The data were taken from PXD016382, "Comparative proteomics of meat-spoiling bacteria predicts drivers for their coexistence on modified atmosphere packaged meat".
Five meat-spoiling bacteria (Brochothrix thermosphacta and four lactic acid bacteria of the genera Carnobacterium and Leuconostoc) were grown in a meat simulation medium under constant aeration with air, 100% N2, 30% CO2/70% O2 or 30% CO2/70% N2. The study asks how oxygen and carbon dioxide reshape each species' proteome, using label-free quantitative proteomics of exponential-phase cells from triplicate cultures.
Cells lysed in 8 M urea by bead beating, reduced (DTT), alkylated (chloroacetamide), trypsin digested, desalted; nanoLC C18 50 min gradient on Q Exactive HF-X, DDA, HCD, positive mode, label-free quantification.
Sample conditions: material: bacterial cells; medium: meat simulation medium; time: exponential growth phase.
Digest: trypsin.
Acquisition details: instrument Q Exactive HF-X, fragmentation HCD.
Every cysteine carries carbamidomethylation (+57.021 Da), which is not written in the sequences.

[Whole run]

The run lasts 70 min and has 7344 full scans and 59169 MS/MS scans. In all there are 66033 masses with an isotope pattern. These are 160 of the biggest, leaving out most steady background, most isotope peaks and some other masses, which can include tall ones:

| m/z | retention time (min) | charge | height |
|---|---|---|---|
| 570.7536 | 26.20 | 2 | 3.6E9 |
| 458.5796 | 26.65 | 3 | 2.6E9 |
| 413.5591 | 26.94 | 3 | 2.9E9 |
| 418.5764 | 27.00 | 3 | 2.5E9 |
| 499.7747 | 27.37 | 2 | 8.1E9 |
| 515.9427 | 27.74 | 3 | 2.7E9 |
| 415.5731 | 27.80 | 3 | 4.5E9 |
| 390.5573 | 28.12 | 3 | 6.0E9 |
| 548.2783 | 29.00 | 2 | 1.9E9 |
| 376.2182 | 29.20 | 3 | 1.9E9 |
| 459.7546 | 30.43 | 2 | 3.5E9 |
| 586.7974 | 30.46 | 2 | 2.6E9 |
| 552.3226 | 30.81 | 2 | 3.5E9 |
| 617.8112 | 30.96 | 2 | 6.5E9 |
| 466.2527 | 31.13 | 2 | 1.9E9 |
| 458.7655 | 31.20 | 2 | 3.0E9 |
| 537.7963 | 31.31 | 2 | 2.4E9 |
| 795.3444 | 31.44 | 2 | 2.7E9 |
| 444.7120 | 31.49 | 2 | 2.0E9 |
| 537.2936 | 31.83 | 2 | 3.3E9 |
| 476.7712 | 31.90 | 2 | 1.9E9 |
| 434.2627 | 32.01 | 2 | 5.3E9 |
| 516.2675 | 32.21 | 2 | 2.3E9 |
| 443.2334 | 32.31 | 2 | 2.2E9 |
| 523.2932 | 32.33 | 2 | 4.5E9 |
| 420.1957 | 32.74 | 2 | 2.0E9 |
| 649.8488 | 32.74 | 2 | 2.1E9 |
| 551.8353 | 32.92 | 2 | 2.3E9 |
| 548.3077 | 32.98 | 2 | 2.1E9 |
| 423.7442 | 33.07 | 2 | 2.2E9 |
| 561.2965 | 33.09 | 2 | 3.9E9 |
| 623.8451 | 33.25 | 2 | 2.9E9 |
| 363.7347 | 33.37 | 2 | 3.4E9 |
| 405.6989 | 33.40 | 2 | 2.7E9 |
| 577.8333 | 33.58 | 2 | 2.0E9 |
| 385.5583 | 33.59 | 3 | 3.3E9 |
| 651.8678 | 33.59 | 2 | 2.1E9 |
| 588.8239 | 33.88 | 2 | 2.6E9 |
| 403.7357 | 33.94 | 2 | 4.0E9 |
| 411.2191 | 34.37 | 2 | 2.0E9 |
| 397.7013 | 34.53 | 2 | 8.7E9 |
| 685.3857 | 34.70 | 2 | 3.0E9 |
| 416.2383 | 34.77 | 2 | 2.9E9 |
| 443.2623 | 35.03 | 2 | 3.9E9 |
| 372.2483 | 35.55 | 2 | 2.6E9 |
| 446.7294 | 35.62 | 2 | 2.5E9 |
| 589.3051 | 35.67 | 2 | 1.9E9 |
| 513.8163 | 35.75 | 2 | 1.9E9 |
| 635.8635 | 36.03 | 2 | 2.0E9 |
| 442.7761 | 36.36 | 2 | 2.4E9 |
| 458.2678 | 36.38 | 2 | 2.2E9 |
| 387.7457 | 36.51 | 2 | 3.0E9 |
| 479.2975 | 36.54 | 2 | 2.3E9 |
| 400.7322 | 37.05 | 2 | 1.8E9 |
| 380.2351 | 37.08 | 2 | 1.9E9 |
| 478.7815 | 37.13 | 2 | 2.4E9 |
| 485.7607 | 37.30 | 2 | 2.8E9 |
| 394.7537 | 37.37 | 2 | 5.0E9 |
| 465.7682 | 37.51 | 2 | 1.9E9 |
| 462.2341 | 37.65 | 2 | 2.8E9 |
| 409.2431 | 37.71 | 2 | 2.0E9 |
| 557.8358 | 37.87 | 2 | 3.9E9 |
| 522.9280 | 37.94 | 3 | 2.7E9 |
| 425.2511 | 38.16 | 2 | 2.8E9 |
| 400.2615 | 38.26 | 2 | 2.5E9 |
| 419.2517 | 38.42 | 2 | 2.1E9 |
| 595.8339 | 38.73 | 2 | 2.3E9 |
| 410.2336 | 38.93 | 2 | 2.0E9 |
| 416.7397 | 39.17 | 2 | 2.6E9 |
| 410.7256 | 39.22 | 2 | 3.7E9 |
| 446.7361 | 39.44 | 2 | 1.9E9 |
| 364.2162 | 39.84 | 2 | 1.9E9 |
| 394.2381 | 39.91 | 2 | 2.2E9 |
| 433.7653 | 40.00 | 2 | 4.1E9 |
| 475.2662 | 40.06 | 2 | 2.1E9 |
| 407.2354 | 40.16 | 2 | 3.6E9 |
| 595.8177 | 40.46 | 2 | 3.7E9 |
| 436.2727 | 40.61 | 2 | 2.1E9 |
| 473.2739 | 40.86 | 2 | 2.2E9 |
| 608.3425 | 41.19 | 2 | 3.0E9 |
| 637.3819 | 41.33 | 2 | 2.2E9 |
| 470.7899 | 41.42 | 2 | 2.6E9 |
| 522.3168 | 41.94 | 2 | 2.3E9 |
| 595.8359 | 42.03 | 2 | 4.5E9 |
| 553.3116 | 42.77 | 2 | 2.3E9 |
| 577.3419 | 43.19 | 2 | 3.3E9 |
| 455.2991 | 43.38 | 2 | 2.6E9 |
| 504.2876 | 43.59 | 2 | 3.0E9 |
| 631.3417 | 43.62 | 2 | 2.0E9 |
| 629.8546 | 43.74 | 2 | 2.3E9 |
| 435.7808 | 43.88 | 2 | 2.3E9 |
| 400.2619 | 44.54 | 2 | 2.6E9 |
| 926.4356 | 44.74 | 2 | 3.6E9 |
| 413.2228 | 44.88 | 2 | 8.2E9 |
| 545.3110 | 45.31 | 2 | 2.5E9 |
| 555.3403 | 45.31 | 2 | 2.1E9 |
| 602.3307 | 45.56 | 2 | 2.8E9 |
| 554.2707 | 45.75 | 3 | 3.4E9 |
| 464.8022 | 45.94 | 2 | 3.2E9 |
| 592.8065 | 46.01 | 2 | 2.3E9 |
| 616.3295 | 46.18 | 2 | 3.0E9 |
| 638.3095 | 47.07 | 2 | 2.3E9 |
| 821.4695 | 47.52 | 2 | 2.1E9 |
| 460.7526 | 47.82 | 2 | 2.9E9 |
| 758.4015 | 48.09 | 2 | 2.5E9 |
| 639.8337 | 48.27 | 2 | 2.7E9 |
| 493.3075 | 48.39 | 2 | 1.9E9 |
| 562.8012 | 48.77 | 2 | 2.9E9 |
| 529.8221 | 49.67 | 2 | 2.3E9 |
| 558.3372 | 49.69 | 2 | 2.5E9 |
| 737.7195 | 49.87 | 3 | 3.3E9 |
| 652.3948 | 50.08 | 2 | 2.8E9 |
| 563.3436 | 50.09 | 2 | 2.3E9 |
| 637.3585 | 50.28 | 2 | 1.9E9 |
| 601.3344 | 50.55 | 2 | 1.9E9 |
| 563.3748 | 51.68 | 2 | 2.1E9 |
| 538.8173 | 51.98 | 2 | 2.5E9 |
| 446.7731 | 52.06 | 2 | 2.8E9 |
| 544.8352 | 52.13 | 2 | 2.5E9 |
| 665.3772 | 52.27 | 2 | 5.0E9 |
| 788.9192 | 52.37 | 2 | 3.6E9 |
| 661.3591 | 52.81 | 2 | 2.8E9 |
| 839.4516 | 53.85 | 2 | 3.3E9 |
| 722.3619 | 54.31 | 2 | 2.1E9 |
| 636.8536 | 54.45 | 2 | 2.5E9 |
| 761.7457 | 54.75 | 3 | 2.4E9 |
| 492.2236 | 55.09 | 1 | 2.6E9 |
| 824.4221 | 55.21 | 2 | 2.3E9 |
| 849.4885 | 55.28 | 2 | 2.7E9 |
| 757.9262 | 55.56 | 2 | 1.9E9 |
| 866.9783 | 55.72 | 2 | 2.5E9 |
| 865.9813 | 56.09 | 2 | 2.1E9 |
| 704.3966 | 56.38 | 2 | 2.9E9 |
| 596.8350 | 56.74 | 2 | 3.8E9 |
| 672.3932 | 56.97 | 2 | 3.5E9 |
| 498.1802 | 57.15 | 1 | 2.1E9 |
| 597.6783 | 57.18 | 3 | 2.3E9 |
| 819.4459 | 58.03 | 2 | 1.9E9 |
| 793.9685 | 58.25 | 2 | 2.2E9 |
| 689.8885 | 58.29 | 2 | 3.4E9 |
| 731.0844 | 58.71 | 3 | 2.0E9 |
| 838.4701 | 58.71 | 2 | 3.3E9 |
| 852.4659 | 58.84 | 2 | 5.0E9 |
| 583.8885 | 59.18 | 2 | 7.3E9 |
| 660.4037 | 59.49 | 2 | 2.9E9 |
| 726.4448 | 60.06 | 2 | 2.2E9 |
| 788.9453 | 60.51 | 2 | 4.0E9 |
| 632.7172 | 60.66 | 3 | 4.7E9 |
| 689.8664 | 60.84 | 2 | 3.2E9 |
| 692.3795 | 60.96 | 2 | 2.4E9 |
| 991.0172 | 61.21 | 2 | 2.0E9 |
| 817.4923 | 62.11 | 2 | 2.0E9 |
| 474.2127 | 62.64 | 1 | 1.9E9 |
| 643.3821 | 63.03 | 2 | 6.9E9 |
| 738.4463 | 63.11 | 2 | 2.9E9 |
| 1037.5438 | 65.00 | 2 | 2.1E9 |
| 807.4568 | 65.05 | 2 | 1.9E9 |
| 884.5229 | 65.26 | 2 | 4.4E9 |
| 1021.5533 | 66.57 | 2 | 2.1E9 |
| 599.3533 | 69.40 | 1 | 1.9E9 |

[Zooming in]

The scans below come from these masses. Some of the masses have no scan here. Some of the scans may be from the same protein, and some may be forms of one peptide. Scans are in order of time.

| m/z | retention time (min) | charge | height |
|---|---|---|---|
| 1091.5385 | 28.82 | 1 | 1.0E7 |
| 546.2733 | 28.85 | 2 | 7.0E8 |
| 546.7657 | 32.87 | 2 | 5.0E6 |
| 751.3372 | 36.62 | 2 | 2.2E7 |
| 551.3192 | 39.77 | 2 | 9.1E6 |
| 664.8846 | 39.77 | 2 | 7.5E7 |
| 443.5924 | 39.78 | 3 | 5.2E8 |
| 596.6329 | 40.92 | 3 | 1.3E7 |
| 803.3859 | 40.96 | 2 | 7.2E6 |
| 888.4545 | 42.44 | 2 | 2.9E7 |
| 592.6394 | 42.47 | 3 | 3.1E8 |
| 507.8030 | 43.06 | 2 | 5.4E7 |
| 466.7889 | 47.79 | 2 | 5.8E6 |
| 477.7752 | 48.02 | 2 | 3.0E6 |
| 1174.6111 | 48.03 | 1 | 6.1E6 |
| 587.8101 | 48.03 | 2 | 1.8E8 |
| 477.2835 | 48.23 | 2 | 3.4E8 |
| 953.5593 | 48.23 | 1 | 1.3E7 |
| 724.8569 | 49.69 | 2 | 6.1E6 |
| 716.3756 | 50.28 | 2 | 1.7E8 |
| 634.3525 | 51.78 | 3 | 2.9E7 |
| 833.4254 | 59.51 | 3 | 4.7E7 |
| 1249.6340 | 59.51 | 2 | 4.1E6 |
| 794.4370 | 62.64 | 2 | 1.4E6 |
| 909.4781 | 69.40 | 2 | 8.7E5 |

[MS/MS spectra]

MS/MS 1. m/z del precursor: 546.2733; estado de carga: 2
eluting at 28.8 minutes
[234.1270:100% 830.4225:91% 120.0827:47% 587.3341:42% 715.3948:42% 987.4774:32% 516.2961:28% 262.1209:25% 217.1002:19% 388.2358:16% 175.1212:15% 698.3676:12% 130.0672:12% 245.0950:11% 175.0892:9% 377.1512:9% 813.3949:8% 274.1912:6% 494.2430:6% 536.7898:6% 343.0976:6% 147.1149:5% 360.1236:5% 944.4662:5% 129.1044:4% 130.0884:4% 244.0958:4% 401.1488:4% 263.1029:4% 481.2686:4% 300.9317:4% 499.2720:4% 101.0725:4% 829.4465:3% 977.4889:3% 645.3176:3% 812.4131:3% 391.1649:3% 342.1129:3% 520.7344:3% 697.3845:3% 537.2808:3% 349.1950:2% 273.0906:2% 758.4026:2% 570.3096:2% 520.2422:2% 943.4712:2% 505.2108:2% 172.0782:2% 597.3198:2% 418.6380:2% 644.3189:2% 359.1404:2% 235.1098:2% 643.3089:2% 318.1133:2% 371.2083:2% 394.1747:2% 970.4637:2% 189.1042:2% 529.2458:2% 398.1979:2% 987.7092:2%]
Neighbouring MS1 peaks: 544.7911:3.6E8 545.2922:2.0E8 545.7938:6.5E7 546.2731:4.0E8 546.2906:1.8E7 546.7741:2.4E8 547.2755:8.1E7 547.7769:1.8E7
Best match: NFDQAQNVR
Estimated confidence: 99%
From: Transcription termination/antitermination protein NusA (nusA, A0A1D2LU93)
Ions assigned:
101.0725 imm Q
120.0827 imm F
175.1212 y1
234.1270 a2
244.0958 int(DQ)
245.0950 b2-NH3
262.1209 b2
274.1912 y2
359.1404 b3-H2O
360.1236 b3-NH3
371.2083 y3-NH3
377.1512 b3
388.2358 y3
391.1649 int(FDQ)
499.2720 y4-NH3
505.2108 b4
516.2961 y4
570.3096 y5-NH3
587.3341 y5
698.3676 y6-NH3
715.3948 y6
812.4131 y7-H2O
813.3949 y7-NH3
830.4225 y7
977.4889 y8

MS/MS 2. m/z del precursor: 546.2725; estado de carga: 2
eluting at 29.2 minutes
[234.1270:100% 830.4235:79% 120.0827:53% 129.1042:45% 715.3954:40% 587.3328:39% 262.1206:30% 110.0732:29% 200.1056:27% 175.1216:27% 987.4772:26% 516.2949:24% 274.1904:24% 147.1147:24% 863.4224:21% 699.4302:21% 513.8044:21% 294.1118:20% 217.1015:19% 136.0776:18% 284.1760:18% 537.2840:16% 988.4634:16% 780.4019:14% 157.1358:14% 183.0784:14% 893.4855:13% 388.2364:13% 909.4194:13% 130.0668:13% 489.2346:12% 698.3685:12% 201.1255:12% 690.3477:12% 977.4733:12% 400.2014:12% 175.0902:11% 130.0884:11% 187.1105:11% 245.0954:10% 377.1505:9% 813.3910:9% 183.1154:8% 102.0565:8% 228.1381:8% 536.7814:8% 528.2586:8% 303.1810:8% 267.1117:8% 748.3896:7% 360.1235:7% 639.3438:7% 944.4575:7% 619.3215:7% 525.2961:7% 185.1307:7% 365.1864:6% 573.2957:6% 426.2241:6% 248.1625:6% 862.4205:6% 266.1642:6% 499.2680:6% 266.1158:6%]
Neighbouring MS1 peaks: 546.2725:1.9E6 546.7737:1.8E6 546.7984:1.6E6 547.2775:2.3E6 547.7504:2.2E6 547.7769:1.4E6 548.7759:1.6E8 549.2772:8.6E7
The same precursor as scan 1 and at about the same time. Recurring here: scan 1's y1, y2, y3, y4, y5, y6, y7 and y8.
Best match: NFDQAQNVR
Estimated confidence: 99%
From: Transcription termination/antitermination protein NusA (nusA, A0A1D2LU93)
Ions assigned:
120.0827 imm F
175.1216 y1
200.1056 int(QA)
234.1270 a2
245.0954 b2-NH3
262.1206 b2
274.1904 y2
360.1235 b3-NH3
377.1505 b3
388.2364 y3
499.2680 y4-NH3
516.2949 y4
587.3328 y5
698.3685 y6-NH3
715.3954 y6
813.3910 y7-NH3
830.4235 y7
977.4733 y8

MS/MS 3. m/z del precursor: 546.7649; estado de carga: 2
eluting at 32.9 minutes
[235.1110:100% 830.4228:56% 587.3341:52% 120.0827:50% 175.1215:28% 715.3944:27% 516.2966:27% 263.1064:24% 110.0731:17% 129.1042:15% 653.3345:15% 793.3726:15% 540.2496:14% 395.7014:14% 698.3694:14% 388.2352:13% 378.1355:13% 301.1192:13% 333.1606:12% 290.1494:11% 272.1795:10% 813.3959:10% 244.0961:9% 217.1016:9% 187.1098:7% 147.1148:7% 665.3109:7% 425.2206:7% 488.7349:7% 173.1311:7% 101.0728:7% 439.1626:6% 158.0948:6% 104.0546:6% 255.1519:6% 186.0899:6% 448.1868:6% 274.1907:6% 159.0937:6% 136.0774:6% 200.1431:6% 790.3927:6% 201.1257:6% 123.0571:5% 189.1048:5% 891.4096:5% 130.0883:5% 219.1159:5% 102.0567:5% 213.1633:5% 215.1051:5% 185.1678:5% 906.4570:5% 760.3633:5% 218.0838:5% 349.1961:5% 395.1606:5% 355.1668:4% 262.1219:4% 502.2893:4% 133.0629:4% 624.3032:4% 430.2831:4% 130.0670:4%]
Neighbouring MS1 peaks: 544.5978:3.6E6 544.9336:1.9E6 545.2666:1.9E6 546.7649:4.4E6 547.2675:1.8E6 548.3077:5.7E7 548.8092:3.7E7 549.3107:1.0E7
Compared with scan 1, this peptide measures about 0.98 Da heavier. Recurring here: scan 1's y1, y2, y3, y4, y5, y6 and y7. Moved by the same mass: that scan's b2 to 263.1064, b3 to 378.1355.
Best match: N[Deamidated]FDQAQNVR
Estimated confidence: 98%
From: Transcription termination/antitermination protein NusA (nusA, A0A1D2LU93)
Ions assigned:
101.0728 imm Q
120.0827 imm F
158.0948 y1-NH3
175.1215 y1
235.1110 a2
244.0961 int(DQ)
263.1064 b2
274.1907 y2
378.1355 b3
388.2352 y3
516.2966 y4
587.3341 y5
698.3694 y6-NH3
715.3944 y6
813.3959 y7-NH3
830.4228 y7

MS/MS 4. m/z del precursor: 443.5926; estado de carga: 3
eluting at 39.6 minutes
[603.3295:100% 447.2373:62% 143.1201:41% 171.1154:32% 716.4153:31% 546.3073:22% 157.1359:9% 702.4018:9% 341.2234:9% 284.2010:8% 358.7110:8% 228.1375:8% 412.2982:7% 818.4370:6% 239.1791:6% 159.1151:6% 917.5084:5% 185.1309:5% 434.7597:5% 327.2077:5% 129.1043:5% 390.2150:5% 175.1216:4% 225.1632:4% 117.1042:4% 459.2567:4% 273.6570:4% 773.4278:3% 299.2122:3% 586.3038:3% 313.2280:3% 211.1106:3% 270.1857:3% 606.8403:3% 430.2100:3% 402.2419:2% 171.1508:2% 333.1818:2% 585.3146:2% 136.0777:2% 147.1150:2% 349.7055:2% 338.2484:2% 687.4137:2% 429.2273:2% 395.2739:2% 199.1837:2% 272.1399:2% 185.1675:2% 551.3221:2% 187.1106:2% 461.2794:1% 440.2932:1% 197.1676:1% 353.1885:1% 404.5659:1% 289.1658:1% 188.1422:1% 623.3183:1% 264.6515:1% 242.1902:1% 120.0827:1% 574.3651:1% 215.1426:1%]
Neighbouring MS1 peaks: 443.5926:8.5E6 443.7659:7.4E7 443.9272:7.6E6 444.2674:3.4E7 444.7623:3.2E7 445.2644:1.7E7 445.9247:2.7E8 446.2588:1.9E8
Best match: VQAIVDELKGEK
Estimated confidence: 90%
From: Transcription termination/antitermination protein NusA (nusA, A0A1D2LU93)
Ions assigned:
129.1043 y1-H2O
147.1150 y1
211.1106 b2-NH3
228.1375 b2
333.1818 y3
459.2567 y8(2+)
461.2794 y4
551.3221 y10(2+)
574.3651 y5
606.8403 y11-NH3(2+)
818.4370 y7
917.5084 y8

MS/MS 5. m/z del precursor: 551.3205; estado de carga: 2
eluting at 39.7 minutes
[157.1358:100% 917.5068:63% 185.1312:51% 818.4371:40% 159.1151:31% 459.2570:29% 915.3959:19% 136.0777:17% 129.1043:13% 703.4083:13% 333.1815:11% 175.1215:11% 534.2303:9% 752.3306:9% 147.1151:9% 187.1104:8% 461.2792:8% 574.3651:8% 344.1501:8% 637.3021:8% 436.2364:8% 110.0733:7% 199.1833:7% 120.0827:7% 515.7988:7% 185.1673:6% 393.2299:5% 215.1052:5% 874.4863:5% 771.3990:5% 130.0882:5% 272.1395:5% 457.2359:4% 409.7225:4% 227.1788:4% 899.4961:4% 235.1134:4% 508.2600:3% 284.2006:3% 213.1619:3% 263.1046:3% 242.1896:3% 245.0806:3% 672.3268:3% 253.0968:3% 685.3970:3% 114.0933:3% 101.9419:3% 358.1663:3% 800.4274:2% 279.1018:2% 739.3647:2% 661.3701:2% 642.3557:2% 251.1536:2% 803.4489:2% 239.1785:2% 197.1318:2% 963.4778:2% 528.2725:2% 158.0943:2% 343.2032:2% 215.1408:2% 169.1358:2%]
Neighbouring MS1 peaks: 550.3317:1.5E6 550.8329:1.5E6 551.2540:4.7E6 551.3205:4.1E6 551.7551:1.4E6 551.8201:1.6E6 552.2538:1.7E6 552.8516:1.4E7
Against scan 4, this peptide measures about 227.13 Da lighter. The two peak together, so the shorter may have broken off the longer in the ion source. Recurring here: that scan's y1, y3, y4, y5, y7, y8 and y8(2+).
Best match: AIVDELKGEK
Estimated confidence: 99%
From: Transcription termination/antitermination protein NusA (nusA, A0A1D2LU93)
Ions assigned:
129.1043 y1-H2O
130.0882 y1-NH3
147.1151 y1
157.1358 a2
185.1312 b2
185.1673 int(IV-CO)
187.1104 int(VD-CO)
213.1619 int(IV)
215.1052 int(VD)
242.1896 int(LK)
245.0806 int(DE)
284.2006 b3
333.1815 y3
343.2032 y6-H2O(2+)
344.1501 int(VDE)
358.1663 int(DEL)
409.7225 y7(2+)
457.2359 int(IVDE)
459.2570 y8(2+)
461.2792 y4
515.7988 y9(2+)
528.2725 b5
574.3651 y5
685.3970 y6-H2O
703.4083 y6
800.4274 y7-H2O
818.4371 y7
899.4961 y8-H2O
917.5068 y8

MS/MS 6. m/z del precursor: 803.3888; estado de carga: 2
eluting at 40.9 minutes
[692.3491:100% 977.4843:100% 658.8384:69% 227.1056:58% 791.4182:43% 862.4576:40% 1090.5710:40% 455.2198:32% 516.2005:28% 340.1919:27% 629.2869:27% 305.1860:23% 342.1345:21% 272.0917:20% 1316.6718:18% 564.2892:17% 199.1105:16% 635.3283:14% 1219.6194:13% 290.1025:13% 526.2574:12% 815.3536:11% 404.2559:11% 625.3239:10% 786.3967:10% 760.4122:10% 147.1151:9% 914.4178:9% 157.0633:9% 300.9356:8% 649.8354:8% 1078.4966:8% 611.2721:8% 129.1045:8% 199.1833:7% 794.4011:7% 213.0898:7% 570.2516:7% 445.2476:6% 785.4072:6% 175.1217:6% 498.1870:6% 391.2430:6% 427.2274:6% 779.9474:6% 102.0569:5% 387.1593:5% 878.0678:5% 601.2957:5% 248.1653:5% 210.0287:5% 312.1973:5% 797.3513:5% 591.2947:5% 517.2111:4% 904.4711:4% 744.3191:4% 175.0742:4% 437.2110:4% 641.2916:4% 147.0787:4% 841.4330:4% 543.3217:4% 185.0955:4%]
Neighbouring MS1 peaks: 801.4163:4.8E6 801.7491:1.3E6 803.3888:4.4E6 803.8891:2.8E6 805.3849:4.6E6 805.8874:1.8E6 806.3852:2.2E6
Best match: SSDPEIDAVGACVGTK
Estimated confidence: 99%
From: Transcription termination/antitermination protein NusA (nusA, A0A1D2LU93)
Ions assigned:
102.0569 imm E
129.1045 y1-H2O
147.0787 a2
147.1151 y1
157.0633 b2-H2O
175.0742 b2
185.0955 int(DP-CO)
199.1105 int(PE-CO)
213.0898 int(DP)
227.1056 int(PE)
248.1653 y2
272.0917 b3-H2O
290.1025 b3
305.1860 y3
340.1919 int(PEI)
342.1345 int(DPE)
387.1593 b4
404.2559 y4
455.2198 int(DPEI)
498.1870 b5-H2O
516.2005 b5
526.2574 int(PEIDA)
564.2892 y5
601.2957 a6
611.2721 b6-H2O
625.3239 int(PEIDAV)
629.2869 b6
635.3283 y6
649.8354 y13-H2O(2+)
658.8384 y13(2+)
692.3491 y7
744.3191 b7
791.4182 y8
815.3536 b8
862.4576 y9
914.4178 b9
977.4843 y10
1090.5710 y11
1219.6194 y12
1316.6718 y13

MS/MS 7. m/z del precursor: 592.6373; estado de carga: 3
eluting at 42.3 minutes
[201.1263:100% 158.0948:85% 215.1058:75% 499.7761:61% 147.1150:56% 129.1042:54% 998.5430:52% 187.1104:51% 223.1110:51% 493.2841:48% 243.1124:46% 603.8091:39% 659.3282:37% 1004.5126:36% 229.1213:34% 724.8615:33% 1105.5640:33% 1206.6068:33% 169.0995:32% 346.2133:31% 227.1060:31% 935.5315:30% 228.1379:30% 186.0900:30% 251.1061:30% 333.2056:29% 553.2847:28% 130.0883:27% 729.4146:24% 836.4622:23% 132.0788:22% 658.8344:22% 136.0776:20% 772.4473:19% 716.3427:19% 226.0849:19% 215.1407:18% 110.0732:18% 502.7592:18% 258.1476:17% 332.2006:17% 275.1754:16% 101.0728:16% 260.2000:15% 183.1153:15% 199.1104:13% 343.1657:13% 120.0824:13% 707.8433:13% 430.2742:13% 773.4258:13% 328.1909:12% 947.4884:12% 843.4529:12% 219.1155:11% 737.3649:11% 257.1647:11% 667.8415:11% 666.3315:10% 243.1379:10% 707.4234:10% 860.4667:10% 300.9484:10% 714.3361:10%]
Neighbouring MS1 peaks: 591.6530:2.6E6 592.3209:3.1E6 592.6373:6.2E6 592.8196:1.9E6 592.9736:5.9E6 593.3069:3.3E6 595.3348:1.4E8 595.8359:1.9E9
Best match: VDINQTTGSMHVFAQK
Estimated confidence: 99%
From: Transcription termination/antitermination protein NusA (nusA, A0A1D2LU93)
Ions assigned:
101.0728 imm Q
110.0732 imm H
120.0824 imm F
129.1042 y1-H2O
130.0883 y1-NH3
147.1150 y1
187.1104 a2
201.1263 int(DI-CO)
215.1058 b2
219.1155 int(FA)
228.1379 int(IN)
229.1213 int(DI)
243.1124 int(NQ)
257.1647 y2-H2O
258.1476 y2-NH3
275.1754 y2
328.1909 b3
343.1657 int(DIN)
346.2133 y3
493.2841 y4
502.7592 y9(2+)
553.2847 y10(2+)
603.8091 y11(2+)
658.8344 y12-H2O(2+)
659.3282 y12-NH3(2+)
667.8415 y12(2+)
716.3427 y13-NH3(2+)
724.8615 y13(2+)
729.4146 y6
947.4884 y8
1004.5126 y9
1105.5640 y10
1206.6068 y11

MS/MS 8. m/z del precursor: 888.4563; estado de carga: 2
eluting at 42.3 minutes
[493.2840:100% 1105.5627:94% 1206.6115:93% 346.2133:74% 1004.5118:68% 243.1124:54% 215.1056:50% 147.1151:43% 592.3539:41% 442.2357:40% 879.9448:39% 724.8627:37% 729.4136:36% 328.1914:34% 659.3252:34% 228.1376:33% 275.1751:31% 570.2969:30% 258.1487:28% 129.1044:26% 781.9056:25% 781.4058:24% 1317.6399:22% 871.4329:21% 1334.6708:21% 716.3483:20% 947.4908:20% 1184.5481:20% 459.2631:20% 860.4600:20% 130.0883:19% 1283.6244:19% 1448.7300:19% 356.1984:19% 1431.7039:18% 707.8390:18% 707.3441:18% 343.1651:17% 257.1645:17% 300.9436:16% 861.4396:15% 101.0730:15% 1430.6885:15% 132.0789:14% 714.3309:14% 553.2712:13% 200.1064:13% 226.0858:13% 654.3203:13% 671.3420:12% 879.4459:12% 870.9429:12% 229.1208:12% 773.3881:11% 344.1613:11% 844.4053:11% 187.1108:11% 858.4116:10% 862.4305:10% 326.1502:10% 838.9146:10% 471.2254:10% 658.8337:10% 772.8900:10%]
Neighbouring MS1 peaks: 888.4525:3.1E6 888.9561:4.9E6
Same neutral mass as scan 7, at another charge and at about the same time. Recurring here: that scan's y3, y4, y6, y8, y9, y10, y11 and y13(2+).
Best match: VDINQTTGSMHVFAQK
Estimated confidence: 99%
From: Transcription termination/antitermination protein NusA (nusA, A0A1D2LU93)
Ions assigned:
101.0730 imm Q
129.1044 y1-H2O
130.0883 y1-NH3
147.1151 y1
187.1108 a2
200.1064 int(AQ)
215.1056 b2
228.1376 int(IN)
229.1208 int(DI)
243.1124 int(NQ)
257.1645 y2-H2O
258.1487 y2-NH3
275.1751 y2
326.1502 int(NQT-H2O)
328.1914 b3
343.1651 int(DIN)
344.1613 int(NQT)
346.2133 y3
356.1984 int(INQ)
442.2357 b4
471.2254 int(DINQ)
493.2840 y4
553.2712 b5-NH3
570.2969 b5
592.3539 y5
654.3203 b6-NH3
658.8337 y12-H2O(2+)
659.3252 y12-NH3(2+)
671.3420 b6
707.3441 b13-NH3(2+)
716.3483 y13-NH3(2+)
724.8627 y13(2+)
729.4136 y6
772.8900 y14-NH3(2+)
773.3881 y14-NH3(2+) 13C
781.4058 y14(2+)
781.9056 y14(2+) 13C
838.9146 y15(2+)
860.4600 y7
879.4459 p-H2O(2+)
879.9448 p-NH3(2+)
947.4908 y8
1004.5118 y9
1105.5627 y10
1184.5481 b11
1206.6115 y11
1283.6244 b12
1317.6399 y12-NH3
1334.6708 y12
1430.6885 b13
1431.7039 b13 13C

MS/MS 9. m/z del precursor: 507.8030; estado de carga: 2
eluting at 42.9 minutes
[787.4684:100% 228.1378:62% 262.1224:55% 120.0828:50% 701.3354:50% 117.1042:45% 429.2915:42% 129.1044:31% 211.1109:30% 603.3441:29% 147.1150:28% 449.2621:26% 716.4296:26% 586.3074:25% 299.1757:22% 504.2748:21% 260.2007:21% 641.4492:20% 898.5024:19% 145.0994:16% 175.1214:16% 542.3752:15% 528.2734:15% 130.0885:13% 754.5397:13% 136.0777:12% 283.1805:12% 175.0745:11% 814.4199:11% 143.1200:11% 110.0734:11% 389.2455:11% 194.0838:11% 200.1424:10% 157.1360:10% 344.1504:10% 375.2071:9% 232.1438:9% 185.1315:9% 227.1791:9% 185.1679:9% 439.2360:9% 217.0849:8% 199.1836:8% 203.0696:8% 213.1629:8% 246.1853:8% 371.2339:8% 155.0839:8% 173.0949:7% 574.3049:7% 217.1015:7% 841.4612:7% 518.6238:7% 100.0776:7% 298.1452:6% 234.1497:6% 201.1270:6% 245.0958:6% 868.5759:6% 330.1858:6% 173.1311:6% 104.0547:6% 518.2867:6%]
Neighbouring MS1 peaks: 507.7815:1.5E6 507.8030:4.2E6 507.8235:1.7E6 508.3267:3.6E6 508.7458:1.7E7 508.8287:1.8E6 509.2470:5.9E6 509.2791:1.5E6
Against scan 4, this peptide measures about 314.16 Da lighter. Recurring here: scan 4's b2 and y1. Shifted by that mass: that scan's y5 to 260.2007 (y2 here), y7 to 504.2748 (y4 here), y8 to 603.3441 (y5 here).
Best match: VQAIVDELK
Estimated confidence: 99%
From: Transcription termination/antitermination protein NusA (nusA, A0A1D2LU93)
Ions assigned:
129.1044 y1-H2O
130.0885 y1-NH3
147.1150 y1
157.1360 int(AI-CO)
185.1315 int(AI)
185.1679 int(IV-CO)
200.1424 a2
211.1109 b2-NH3
213.1629 int(IV)
228.1378 b2
260.2007 y2
299.1757 b3
344.1504 int(VDE)
371.2339 y3-H2O
389.2455 y3
449.2621 y8-H2O(2+)
504.2748 y4
603.3441 y5
716.4296 y6
787.4684 y7
898.5024 y8-NH3
Probable second peptide in the scan: DSIDFYTR, 2+, precursor 508.74. Ions: y1 175.1214, b2 203.0696, y3 439.2360, y4 586.3074, y5 701.3354, y6 814.4199

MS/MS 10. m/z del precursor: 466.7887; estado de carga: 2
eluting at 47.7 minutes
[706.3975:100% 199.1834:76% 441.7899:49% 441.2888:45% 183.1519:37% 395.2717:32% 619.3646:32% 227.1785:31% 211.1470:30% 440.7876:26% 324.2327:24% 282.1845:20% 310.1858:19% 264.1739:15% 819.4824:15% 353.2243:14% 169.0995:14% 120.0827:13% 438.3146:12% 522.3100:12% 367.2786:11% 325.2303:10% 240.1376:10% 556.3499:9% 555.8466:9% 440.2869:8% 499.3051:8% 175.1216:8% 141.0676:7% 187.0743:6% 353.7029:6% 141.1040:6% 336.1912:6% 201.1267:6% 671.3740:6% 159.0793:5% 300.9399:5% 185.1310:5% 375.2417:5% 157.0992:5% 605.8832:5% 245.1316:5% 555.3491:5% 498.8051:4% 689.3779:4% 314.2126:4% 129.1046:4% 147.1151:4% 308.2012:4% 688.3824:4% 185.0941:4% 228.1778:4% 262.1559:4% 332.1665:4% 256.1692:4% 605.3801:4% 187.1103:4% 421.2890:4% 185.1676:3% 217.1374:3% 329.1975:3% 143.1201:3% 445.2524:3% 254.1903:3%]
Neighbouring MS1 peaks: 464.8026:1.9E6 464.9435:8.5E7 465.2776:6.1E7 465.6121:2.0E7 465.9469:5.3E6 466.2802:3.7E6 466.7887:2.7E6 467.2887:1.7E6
Best match: IISPFISR
Estimated confidence: 99%
From: Anion ABC transporter (Permease)-Major facilitator superfamily MFS_1 transporter (BTBSAS_10108, A0A1D2KVI3)
Ions assigned:
120.0827 imm F
175.1216 y1
199.1834 a2
227.1785 b2
262.1559 y2
310.1858 y5(2+)
314.2126 b3
332.1665 int(SPF)
353.7029 y6(2+)
375.2417 y3
445.2524 int(ISPF)
522.3100 y4
619.3646 y5
688.3824 y6-H2O
689.3779 y6-NH3
706.3975 y6
819.4824 y7

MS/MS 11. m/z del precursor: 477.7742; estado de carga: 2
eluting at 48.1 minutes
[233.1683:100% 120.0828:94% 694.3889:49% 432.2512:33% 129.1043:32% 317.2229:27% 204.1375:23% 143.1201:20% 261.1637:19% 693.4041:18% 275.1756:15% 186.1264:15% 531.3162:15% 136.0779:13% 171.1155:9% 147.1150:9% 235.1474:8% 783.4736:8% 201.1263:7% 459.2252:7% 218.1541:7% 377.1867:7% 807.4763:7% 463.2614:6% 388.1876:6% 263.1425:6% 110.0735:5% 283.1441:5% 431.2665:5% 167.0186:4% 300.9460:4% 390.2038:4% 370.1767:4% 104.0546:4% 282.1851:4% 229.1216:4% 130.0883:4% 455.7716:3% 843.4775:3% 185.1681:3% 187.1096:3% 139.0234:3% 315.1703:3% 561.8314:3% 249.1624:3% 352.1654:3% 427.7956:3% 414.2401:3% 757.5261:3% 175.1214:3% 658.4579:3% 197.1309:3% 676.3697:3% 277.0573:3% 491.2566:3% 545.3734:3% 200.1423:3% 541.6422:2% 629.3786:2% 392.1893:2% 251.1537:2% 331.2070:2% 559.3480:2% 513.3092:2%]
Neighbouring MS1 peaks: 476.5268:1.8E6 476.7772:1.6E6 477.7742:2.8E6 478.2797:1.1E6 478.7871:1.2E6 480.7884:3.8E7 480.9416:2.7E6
Best match: FIYVN[Deamidated]LGK
Estimated confidence: 98%
From: Transcription termination/antitermination protein NusA (nusA, A0A1D2LU93)
Ions assigned:
120.0828 imm F
129.1043 y1-H2O
130.0883 y1-NH3
136.0779 imm Y
143.1201 int(LG-CO)
147.1150 y1
171.1155 int(LG)
186.1264 y2-H2O
187.1096 y2-NH3
201.1263 int(N[Deamidated]L-CO)
204.1375 y2
229.1216 int(N[Deamidated]L)
233.1683 a2
235.1474 int(YV-CO)
261.1637 b2
263.1425 int(YV)
317.2229 y3
414.2401 y4-H2O
432.2512 y4
491.2566 int(IYVN[Deamidated])
531.3162 y5
694.3889 y6
807.4763 y7

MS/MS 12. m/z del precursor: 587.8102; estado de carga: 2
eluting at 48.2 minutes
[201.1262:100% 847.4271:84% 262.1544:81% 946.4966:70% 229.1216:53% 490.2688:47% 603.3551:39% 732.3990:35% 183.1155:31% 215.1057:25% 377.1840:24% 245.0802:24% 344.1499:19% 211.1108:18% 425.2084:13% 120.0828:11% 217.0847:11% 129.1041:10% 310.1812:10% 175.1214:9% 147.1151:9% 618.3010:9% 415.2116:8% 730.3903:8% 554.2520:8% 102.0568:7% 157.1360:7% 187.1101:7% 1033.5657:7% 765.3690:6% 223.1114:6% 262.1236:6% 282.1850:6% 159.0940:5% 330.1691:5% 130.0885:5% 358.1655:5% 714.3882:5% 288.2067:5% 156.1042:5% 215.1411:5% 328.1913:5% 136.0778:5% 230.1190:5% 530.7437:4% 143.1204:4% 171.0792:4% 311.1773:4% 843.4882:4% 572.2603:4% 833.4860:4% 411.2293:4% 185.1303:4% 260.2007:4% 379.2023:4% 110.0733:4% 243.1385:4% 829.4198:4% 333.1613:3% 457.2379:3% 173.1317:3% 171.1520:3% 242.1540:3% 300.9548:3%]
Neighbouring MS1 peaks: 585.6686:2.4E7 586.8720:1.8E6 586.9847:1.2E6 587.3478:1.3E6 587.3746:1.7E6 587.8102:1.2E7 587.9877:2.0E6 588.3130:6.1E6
Best match: EVVDEILDSR
Estimated confidence: 99%
From: Transcription termination/antitermination protein NusA (nusA, A0A1D2LU93)
Ions assigned:
102.0568 a1
175.1214 y1
187.1101 int(VD-CO)
201.1262 a2
211.1108 b2-H2O
215.1057 int(VD)
215.1411 int(EI-CO)
217.0847 int(DE-CO)
229.1216 b2
243.1385 int(EI)
245.0802 int(DE)
262.1544 y2
310.1812 b3-H2O
328.1913 b3
344.1499 int(VDE)
358.1655 int(DEI)
377.1840 y3
415.2116 y7-H2O(2+)
425.2084 b4-H2O
457.2379 int(VDEI)
490.2688 y4
554.2520 b5-H2O
572.2603 b5
603.3551 y5
714.3882 y6-H2O
732.3990 y6
829.4198 y7-H2O
847.4271 y7
946.4966 y8

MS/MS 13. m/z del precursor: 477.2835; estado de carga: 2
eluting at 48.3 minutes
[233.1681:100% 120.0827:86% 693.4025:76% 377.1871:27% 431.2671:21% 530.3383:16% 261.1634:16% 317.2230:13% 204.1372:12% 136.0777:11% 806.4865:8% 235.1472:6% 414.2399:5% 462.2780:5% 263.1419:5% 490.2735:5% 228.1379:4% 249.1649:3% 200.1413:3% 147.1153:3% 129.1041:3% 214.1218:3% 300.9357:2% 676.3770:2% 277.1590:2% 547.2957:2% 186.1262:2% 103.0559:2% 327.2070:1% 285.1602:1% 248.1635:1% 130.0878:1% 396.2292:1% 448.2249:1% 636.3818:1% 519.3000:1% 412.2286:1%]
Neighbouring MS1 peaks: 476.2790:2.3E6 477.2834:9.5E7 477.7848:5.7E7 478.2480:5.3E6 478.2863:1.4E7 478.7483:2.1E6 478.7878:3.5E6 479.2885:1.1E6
Against scan 11, this peptide measures about 0.98 Da lighter. Recurring here: scan 11's b2, y1, y2 and y3. Shifted by that mass: scan 11's y4 to 431.2671, y5 to 530.3383, y6 to 693.4025, y7 to 806.4865.
Best match: FIYVNLGK
Estimated confidence: 99%
From: Transcription termination/antitermination protein NusA (nusA, A0A1D2LU93)
Ions assigned:
120.0827 imm F
129.1041 y1-H2O
130.0878 y1-NH3
136.0777 imm Y
147.1153 y1
186.1262 y2-H2O
200.1413 int(NL-CO)
204.1372 y2
214.1218 int(VN)
228.1379 int(NL)
233.1681 a2
235.1472 int(YV-CO)
249.1649 int(IY-CO)
261.1634 b2
263.1419 int(YV)
277.1590 int(IY)
285.1602 int(NLG)
317.2230 y3
327.2070 int(VNL)
377.1871 int(YVN)
396.2292 a3
414.2399 y4-NH3
431.2671 y4
490.2735 int(IYVN)
530.3383 y5
676.3770 y6-NH3
693.4025 y6
806.4865 y7

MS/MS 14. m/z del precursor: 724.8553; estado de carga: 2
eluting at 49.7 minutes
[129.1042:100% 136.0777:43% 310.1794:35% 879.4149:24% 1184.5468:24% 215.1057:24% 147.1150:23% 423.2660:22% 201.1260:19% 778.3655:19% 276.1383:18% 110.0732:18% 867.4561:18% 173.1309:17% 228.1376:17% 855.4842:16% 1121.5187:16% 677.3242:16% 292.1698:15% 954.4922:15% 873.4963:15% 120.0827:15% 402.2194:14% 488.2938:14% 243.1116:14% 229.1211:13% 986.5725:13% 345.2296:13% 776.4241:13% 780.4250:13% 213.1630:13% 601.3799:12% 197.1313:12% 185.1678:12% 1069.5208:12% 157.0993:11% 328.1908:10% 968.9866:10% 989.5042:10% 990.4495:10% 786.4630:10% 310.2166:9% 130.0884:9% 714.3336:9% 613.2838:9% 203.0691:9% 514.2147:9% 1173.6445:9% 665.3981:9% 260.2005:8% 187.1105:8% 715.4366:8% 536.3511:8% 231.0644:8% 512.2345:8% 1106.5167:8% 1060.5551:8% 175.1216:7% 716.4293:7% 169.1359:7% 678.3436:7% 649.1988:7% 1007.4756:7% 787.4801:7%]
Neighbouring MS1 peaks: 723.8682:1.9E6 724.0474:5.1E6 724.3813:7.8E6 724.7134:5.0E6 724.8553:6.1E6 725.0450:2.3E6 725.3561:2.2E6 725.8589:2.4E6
Relative to scan 7, the neutral mass is about 327.19 Da lighter. Shared peaks include that scan's b2 and b3. Moved by the same mass: scan 7's y6 to 402.2194 (y3 here), y10 to 778.3655 (y7 here), y11 to 879.4149 (y8 here).
Best match: VDINQTTGSMHVF
Estimated confidence: 99%
From: Transcription termination/antitermination protein NusA (nusA, A0A1D2LU93)
Ions assigned:
110.0732 imm H
120.0827 imm F
187.1105 a2
215.1057 b2
310.1794 b3-H2O
328.1908 b3
402.2194 y3
778.3655 y7
879.4149 y8
990.4495 y9-NH3
1007.4756 y9
1121.5187 y10
1184.5468 b11

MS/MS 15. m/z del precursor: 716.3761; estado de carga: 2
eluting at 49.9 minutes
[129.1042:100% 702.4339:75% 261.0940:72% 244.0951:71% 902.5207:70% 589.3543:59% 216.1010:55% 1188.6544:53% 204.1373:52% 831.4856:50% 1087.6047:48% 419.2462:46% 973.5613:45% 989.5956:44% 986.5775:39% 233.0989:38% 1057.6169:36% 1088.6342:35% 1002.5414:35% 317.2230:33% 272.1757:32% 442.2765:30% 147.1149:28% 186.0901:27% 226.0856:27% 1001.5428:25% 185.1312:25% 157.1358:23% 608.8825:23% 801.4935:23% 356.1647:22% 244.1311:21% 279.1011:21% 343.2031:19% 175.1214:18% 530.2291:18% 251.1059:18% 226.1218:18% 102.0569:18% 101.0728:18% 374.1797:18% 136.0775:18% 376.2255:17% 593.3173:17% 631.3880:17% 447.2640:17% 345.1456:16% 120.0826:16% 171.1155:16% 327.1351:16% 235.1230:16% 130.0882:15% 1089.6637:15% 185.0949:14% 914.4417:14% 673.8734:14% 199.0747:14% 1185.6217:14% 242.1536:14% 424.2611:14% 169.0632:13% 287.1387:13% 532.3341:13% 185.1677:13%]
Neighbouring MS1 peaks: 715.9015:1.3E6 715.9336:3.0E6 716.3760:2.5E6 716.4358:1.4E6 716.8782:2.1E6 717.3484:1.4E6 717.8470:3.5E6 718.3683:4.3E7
Best match: NETNAAELGIFPR
Estimated confidence: 99%
From: Transcription termination/antitermination protein NusA (nusA, A0A1D2LU93)
Ions assigned:
102.0569 imm E
120.0826 imm F
175.1214 y1
216.1010 a2
226.0856 b2-H2O
244.0951 b2
272.1757 y2
287.1387 int(TNA)
327.1351 b3-H2O
345.1456 b3
419.2462 y3
530.2291 b5
532.3341 y4
589.3543 y5
702.4339 y6
831.4856 y7
902.5207 y8
973.5613 y9
1087.6047 y10
1188.6544 y11
Probable second peptide in the scan: EMIAGQVAALATQK, 2+, precursor 715.90. Ions: y1 147.1149, b2 261.0940, b3 374.1797, y3 376.2255, y4 447.2640, y6 631.3880, y8 801.4935, y10 986.5775, y11 1057.6169

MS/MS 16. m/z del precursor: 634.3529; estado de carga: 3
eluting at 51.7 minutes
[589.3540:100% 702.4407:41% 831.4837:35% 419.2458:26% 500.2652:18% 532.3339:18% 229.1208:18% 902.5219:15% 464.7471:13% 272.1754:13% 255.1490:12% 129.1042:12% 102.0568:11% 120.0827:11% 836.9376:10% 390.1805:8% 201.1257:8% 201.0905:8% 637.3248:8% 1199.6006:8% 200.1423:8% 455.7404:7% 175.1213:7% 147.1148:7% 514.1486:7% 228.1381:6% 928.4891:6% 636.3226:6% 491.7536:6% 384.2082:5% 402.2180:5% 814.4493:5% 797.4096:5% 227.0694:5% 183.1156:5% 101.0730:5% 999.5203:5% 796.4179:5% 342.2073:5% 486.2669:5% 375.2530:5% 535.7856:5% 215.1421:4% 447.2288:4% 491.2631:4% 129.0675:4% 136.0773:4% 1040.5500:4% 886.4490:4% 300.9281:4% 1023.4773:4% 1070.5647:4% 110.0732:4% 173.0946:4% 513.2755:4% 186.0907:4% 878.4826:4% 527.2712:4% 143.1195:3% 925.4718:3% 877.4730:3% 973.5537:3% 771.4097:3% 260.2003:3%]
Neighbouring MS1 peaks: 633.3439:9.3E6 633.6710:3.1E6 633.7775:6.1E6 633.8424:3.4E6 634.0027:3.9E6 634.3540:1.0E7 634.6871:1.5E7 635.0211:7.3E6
Compared with scan 15, the neutral mass is about 469.30 Da heavier. Shared peaks include scan 15's y2, y3, y4, y5, y6, y7, y8 and y9. Shifted by that mass: scan 15's b5 to 999.5203 (b9 here).
Best match: IDIKNETNAAELGIFPR
Estimated confidence: 99%
From: Transcription termination/antitermination protein NusA (nusA, A0A1D2LU93)
Ions assigned:
102.0568 imm E
120.0827 imm F
173.0946 int(AE-CO)
175.1213 y1
186.0907 int(NA)
201.0905 int(AE)
201.1257 a2
229.1208 b2
255.1490 y2-NH3
272.1754 y2
342.2073 b3
402.2180 y3-NH3
419.2458 y3
455.7404 b8-H2O(2+)
464.7471 b8(2+)
491.2631 b9-H2O(2+)
491.7536 b9-NH3(2+)
500.2652 b9(2+)
527.2712 b10-NH3(2+)
532.3339 y4
535.7856 b10(2+)
589.3540 y5
702.4407 y6
797.4096 b7-NH3
814.4493 y7-NH3
831.4837 y7
902.5219 y8
928.4891 b8
973.5537 y9
999.5203 b9
1070.5647 b10
1199.6006 b11

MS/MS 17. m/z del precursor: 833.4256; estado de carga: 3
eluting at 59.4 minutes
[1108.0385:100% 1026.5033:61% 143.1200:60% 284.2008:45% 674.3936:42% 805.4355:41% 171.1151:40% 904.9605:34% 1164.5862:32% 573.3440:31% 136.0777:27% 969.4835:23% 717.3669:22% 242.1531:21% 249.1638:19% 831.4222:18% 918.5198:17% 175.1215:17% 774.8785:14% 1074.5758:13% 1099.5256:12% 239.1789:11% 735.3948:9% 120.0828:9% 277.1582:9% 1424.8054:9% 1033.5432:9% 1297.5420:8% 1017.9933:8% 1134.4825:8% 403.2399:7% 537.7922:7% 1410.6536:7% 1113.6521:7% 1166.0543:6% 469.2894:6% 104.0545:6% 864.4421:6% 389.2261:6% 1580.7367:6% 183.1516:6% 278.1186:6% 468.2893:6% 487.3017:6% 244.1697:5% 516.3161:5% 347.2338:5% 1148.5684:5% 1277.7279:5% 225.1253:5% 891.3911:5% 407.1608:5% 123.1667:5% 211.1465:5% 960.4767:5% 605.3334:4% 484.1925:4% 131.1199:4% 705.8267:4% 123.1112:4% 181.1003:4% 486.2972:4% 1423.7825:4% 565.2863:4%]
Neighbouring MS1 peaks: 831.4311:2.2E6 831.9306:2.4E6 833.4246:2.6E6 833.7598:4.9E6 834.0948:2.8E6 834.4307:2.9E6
Best match: GIIYNEFIDREDDIMTGIVER
Estimated confidence: 99%
From: Transcription termination/antitermination protein NusA (nusA, A0A1D2LU93)
Ions assigned:
104.0545 imm M
120.0828 imm F
136.0777 imm Y
143.1200 a2
171.1151 b2
175.1215 y1
249.1638 int(IY-CO)
277.1582 int(IY)
278.1186 int(YN)
284.2008 b3
403.2399 y3
407.1608 int(YNE)
516.3161 y4
573.3440 y5
674.3936 y6
717.3669 y12(2+)
774.8785 y13(2+)
805.4355 y7
831.4222 y14(2+)
904.9605 y15(2+)
918.5198 y8
960.4767 y16-H2O(2+)
969.4835 y16(2+)
1017.9933 y17-NH3(2+)
1026.5033 y17(2+)
1033.5432 y9
1099.5256 y18-NH3(2+)
1108.0385 y18(2+)
1148.5684 y10
1164.5862 y19(2+)
1580.7367 b13

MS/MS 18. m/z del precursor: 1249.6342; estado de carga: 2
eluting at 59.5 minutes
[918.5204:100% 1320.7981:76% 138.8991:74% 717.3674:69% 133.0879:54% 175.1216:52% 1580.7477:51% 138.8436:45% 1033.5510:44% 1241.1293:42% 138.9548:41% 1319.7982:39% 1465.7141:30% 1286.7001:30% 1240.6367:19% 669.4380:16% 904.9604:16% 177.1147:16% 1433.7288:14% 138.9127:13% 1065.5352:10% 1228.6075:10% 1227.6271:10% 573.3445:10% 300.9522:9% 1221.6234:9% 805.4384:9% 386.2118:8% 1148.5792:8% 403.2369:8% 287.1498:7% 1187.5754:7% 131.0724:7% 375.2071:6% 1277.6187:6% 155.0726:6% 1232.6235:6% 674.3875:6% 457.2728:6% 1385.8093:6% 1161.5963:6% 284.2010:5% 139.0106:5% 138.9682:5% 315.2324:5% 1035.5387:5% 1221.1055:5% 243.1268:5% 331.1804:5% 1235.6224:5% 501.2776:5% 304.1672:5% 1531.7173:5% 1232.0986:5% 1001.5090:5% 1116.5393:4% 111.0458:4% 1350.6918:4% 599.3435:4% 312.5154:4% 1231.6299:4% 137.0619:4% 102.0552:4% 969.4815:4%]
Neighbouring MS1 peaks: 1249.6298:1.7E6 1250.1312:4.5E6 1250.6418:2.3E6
The same neutral mass as scan 17, at another charge and at about the same time. Recurring here: scan 17's y6, y7, y8, y9, y10, y12(2+), y15(2+) and y16(2+).
Best match: GIIYNEFIDREDDIMTGIVER
Estimated confidence: 99%
From: Transcription termination/antitermination protein NusA (nusA, A0A1D2LU93)
Ions assigned:
102.0552 imm E
175.1216 y1
284.2010 b3
304.1672 y2
386.2118 y3-NH3
403.2369 y3
573.3445 y5
674.3875 y6
717.3674 y12(2+)
805.4384 y7
904.9604 y15(2+)
918.5204 y8
969.4815 y16(2+)
1033.5510 y9
1065.5352 b9
1148.5792 y10
1240.6367 p-H2O(2+)
1241.1293 p-NH3(2+)
1277.6187 y11
1350.6918 b11
1433.7288 y12
1465.7141 b12
1531.7173 y13-NH3
1580.7477 b13

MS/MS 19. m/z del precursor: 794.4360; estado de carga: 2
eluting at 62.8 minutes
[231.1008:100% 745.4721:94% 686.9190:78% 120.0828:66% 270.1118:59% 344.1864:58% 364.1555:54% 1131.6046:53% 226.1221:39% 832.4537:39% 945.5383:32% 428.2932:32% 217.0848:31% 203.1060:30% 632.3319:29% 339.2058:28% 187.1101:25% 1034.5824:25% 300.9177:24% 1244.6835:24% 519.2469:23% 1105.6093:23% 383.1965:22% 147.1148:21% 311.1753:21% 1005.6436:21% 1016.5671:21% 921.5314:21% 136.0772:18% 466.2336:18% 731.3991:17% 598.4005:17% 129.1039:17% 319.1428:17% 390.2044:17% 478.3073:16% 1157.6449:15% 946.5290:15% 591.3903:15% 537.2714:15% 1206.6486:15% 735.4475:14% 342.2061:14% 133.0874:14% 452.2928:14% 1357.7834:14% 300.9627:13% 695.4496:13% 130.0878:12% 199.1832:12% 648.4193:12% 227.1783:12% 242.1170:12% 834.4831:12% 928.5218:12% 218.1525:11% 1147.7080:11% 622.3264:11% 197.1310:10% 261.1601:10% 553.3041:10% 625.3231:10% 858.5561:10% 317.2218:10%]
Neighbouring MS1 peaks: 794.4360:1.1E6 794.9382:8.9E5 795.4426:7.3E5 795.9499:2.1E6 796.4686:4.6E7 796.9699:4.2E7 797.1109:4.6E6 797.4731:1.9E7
Best match: TELLDALTVLENEK
Estimated confidence: 99%
From: Transcription termination/antitermination protein NusA (nusA, A0A1D2LU93)
Ions assigned:
129.1039 y1-H2O
130.0878 y1-NH3
147.1148 y1
203.1060 a2
231.1008 b2
342.2061 int(LLD)
344.1864 b3
390.2044 y3
519.2469 y4
625.3231 b6-H2O
632.3319 y5
731.3991 y6
832.4537 y7
928.5218 y8-NH3
945.5383 y8
1016.5671 y9
1131.6046 y10
1244.6835 y11
1357.7834 y12

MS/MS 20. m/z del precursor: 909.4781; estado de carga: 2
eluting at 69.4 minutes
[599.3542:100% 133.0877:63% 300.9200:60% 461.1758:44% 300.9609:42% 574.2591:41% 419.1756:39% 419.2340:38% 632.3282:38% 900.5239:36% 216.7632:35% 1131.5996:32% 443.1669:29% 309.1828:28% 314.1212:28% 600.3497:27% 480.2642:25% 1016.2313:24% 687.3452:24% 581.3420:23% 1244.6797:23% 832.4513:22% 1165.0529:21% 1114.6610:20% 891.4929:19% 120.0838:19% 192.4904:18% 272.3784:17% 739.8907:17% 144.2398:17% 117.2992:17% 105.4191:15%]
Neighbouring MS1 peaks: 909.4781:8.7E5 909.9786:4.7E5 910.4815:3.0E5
Relative to scan 19, the neutral mass is about 230.08 Da heavier. Shared peaks include scan 19's y5, y7, y10 and y11. Shifted by that mass: scan 19's b2 to 461.1758 (b4 here), b3 to 574.2591 (b5 here).
Best match: [Acetyl]-MGTELLDALTVLENEK
Estimated confidence: 90%
From: Transcription termination/antitermination protein NusA (nusA, A0A1D2LU93)
Ions assigned:
314.1212 b3-H2O
443.1669 b4-H2O
461.1758 b4
574.2591 b5
632.3282 y5
687.3452 b6
832.4513 y7
1131.5996 y10
1244.6797 y11

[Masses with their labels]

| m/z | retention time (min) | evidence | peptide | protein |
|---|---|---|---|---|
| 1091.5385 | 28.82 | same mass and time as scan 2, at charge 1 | NFDQAQNVR | nusA |
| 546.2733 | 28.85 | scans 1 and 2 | NFDQAQNVR | nusA |
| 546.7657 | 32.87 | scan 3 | N[Deamidated]FDQAQNVR | nusA |
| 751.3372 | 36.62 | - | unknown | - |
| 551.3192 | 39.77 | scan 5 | AIVDELKGEK | nusA |
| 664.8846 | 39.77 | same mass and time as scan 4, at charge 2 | VQAIVDELKGEK | nusA |
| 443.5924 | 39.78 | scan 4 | VQAIVDELKGEK | nusA |
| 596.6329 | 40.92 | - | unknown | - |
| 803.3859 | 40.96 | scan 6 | SSDPEIDAVGACVGTK | nusA |
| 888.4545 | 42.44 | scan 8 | VDINQTTGSMHVFAQK | nusA |
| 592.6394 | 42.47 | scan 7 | VDINQTTGSMHVFAQK | nusA |
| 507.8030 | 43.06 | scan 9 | VQAIVDELK | nusA |
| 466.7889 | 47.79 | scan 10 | IISPFISR | Anion ABC transporter (Permease)-Major facilitator superfamily MFS_1 transporter (A0A1D2KVI3) |
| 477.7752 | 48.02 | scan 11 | FIYVN[Deamidated]LGK | nusA |
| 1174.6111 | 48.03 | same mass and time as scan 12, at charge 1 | EVVDEILDSR | nusA |
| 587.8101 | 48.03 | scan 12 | EVVDEILDSR | nusA |
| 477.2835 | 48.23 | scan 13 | FIYVNLGK | nusA |
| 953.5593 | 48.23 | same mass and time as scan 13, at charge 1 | FIYVNLGK | nusA |
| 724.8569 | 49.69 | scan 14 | VDINQTTGSMHVF | nusA |
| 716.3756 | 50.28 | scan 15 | NETNAAELGIFPR | nusA |
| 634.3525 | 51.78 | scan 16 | IDIKNETNAAELGIFPR | nusA |
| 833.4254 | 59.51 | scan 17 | GIIYNEFIDREDDIMTGIVER | nusA |
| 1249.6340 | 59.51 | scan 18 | GIIYNEFIDREDDIMTGIVER | nusA |
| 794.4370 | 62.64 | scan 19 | TELLDALTVLENEK | nusA |
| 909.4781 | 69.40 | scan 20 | [Acetyl]-MGTELLDALTVLENEK | nusA |

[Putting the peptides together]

- Scans 1, 2, 3, 4, 5, 6, 7, 8, 9, 11, 12, 13, 14, 15, 16, 17, 18, 19 and 20: 14 peptides of Transcription termination/antitermination protein NusA (nusA, A0A1D2LU93). These scans cover residues 1-16, 38-72, 124-144, 149-156, 239-254, 258-269 and 335-351 of its 397 residues.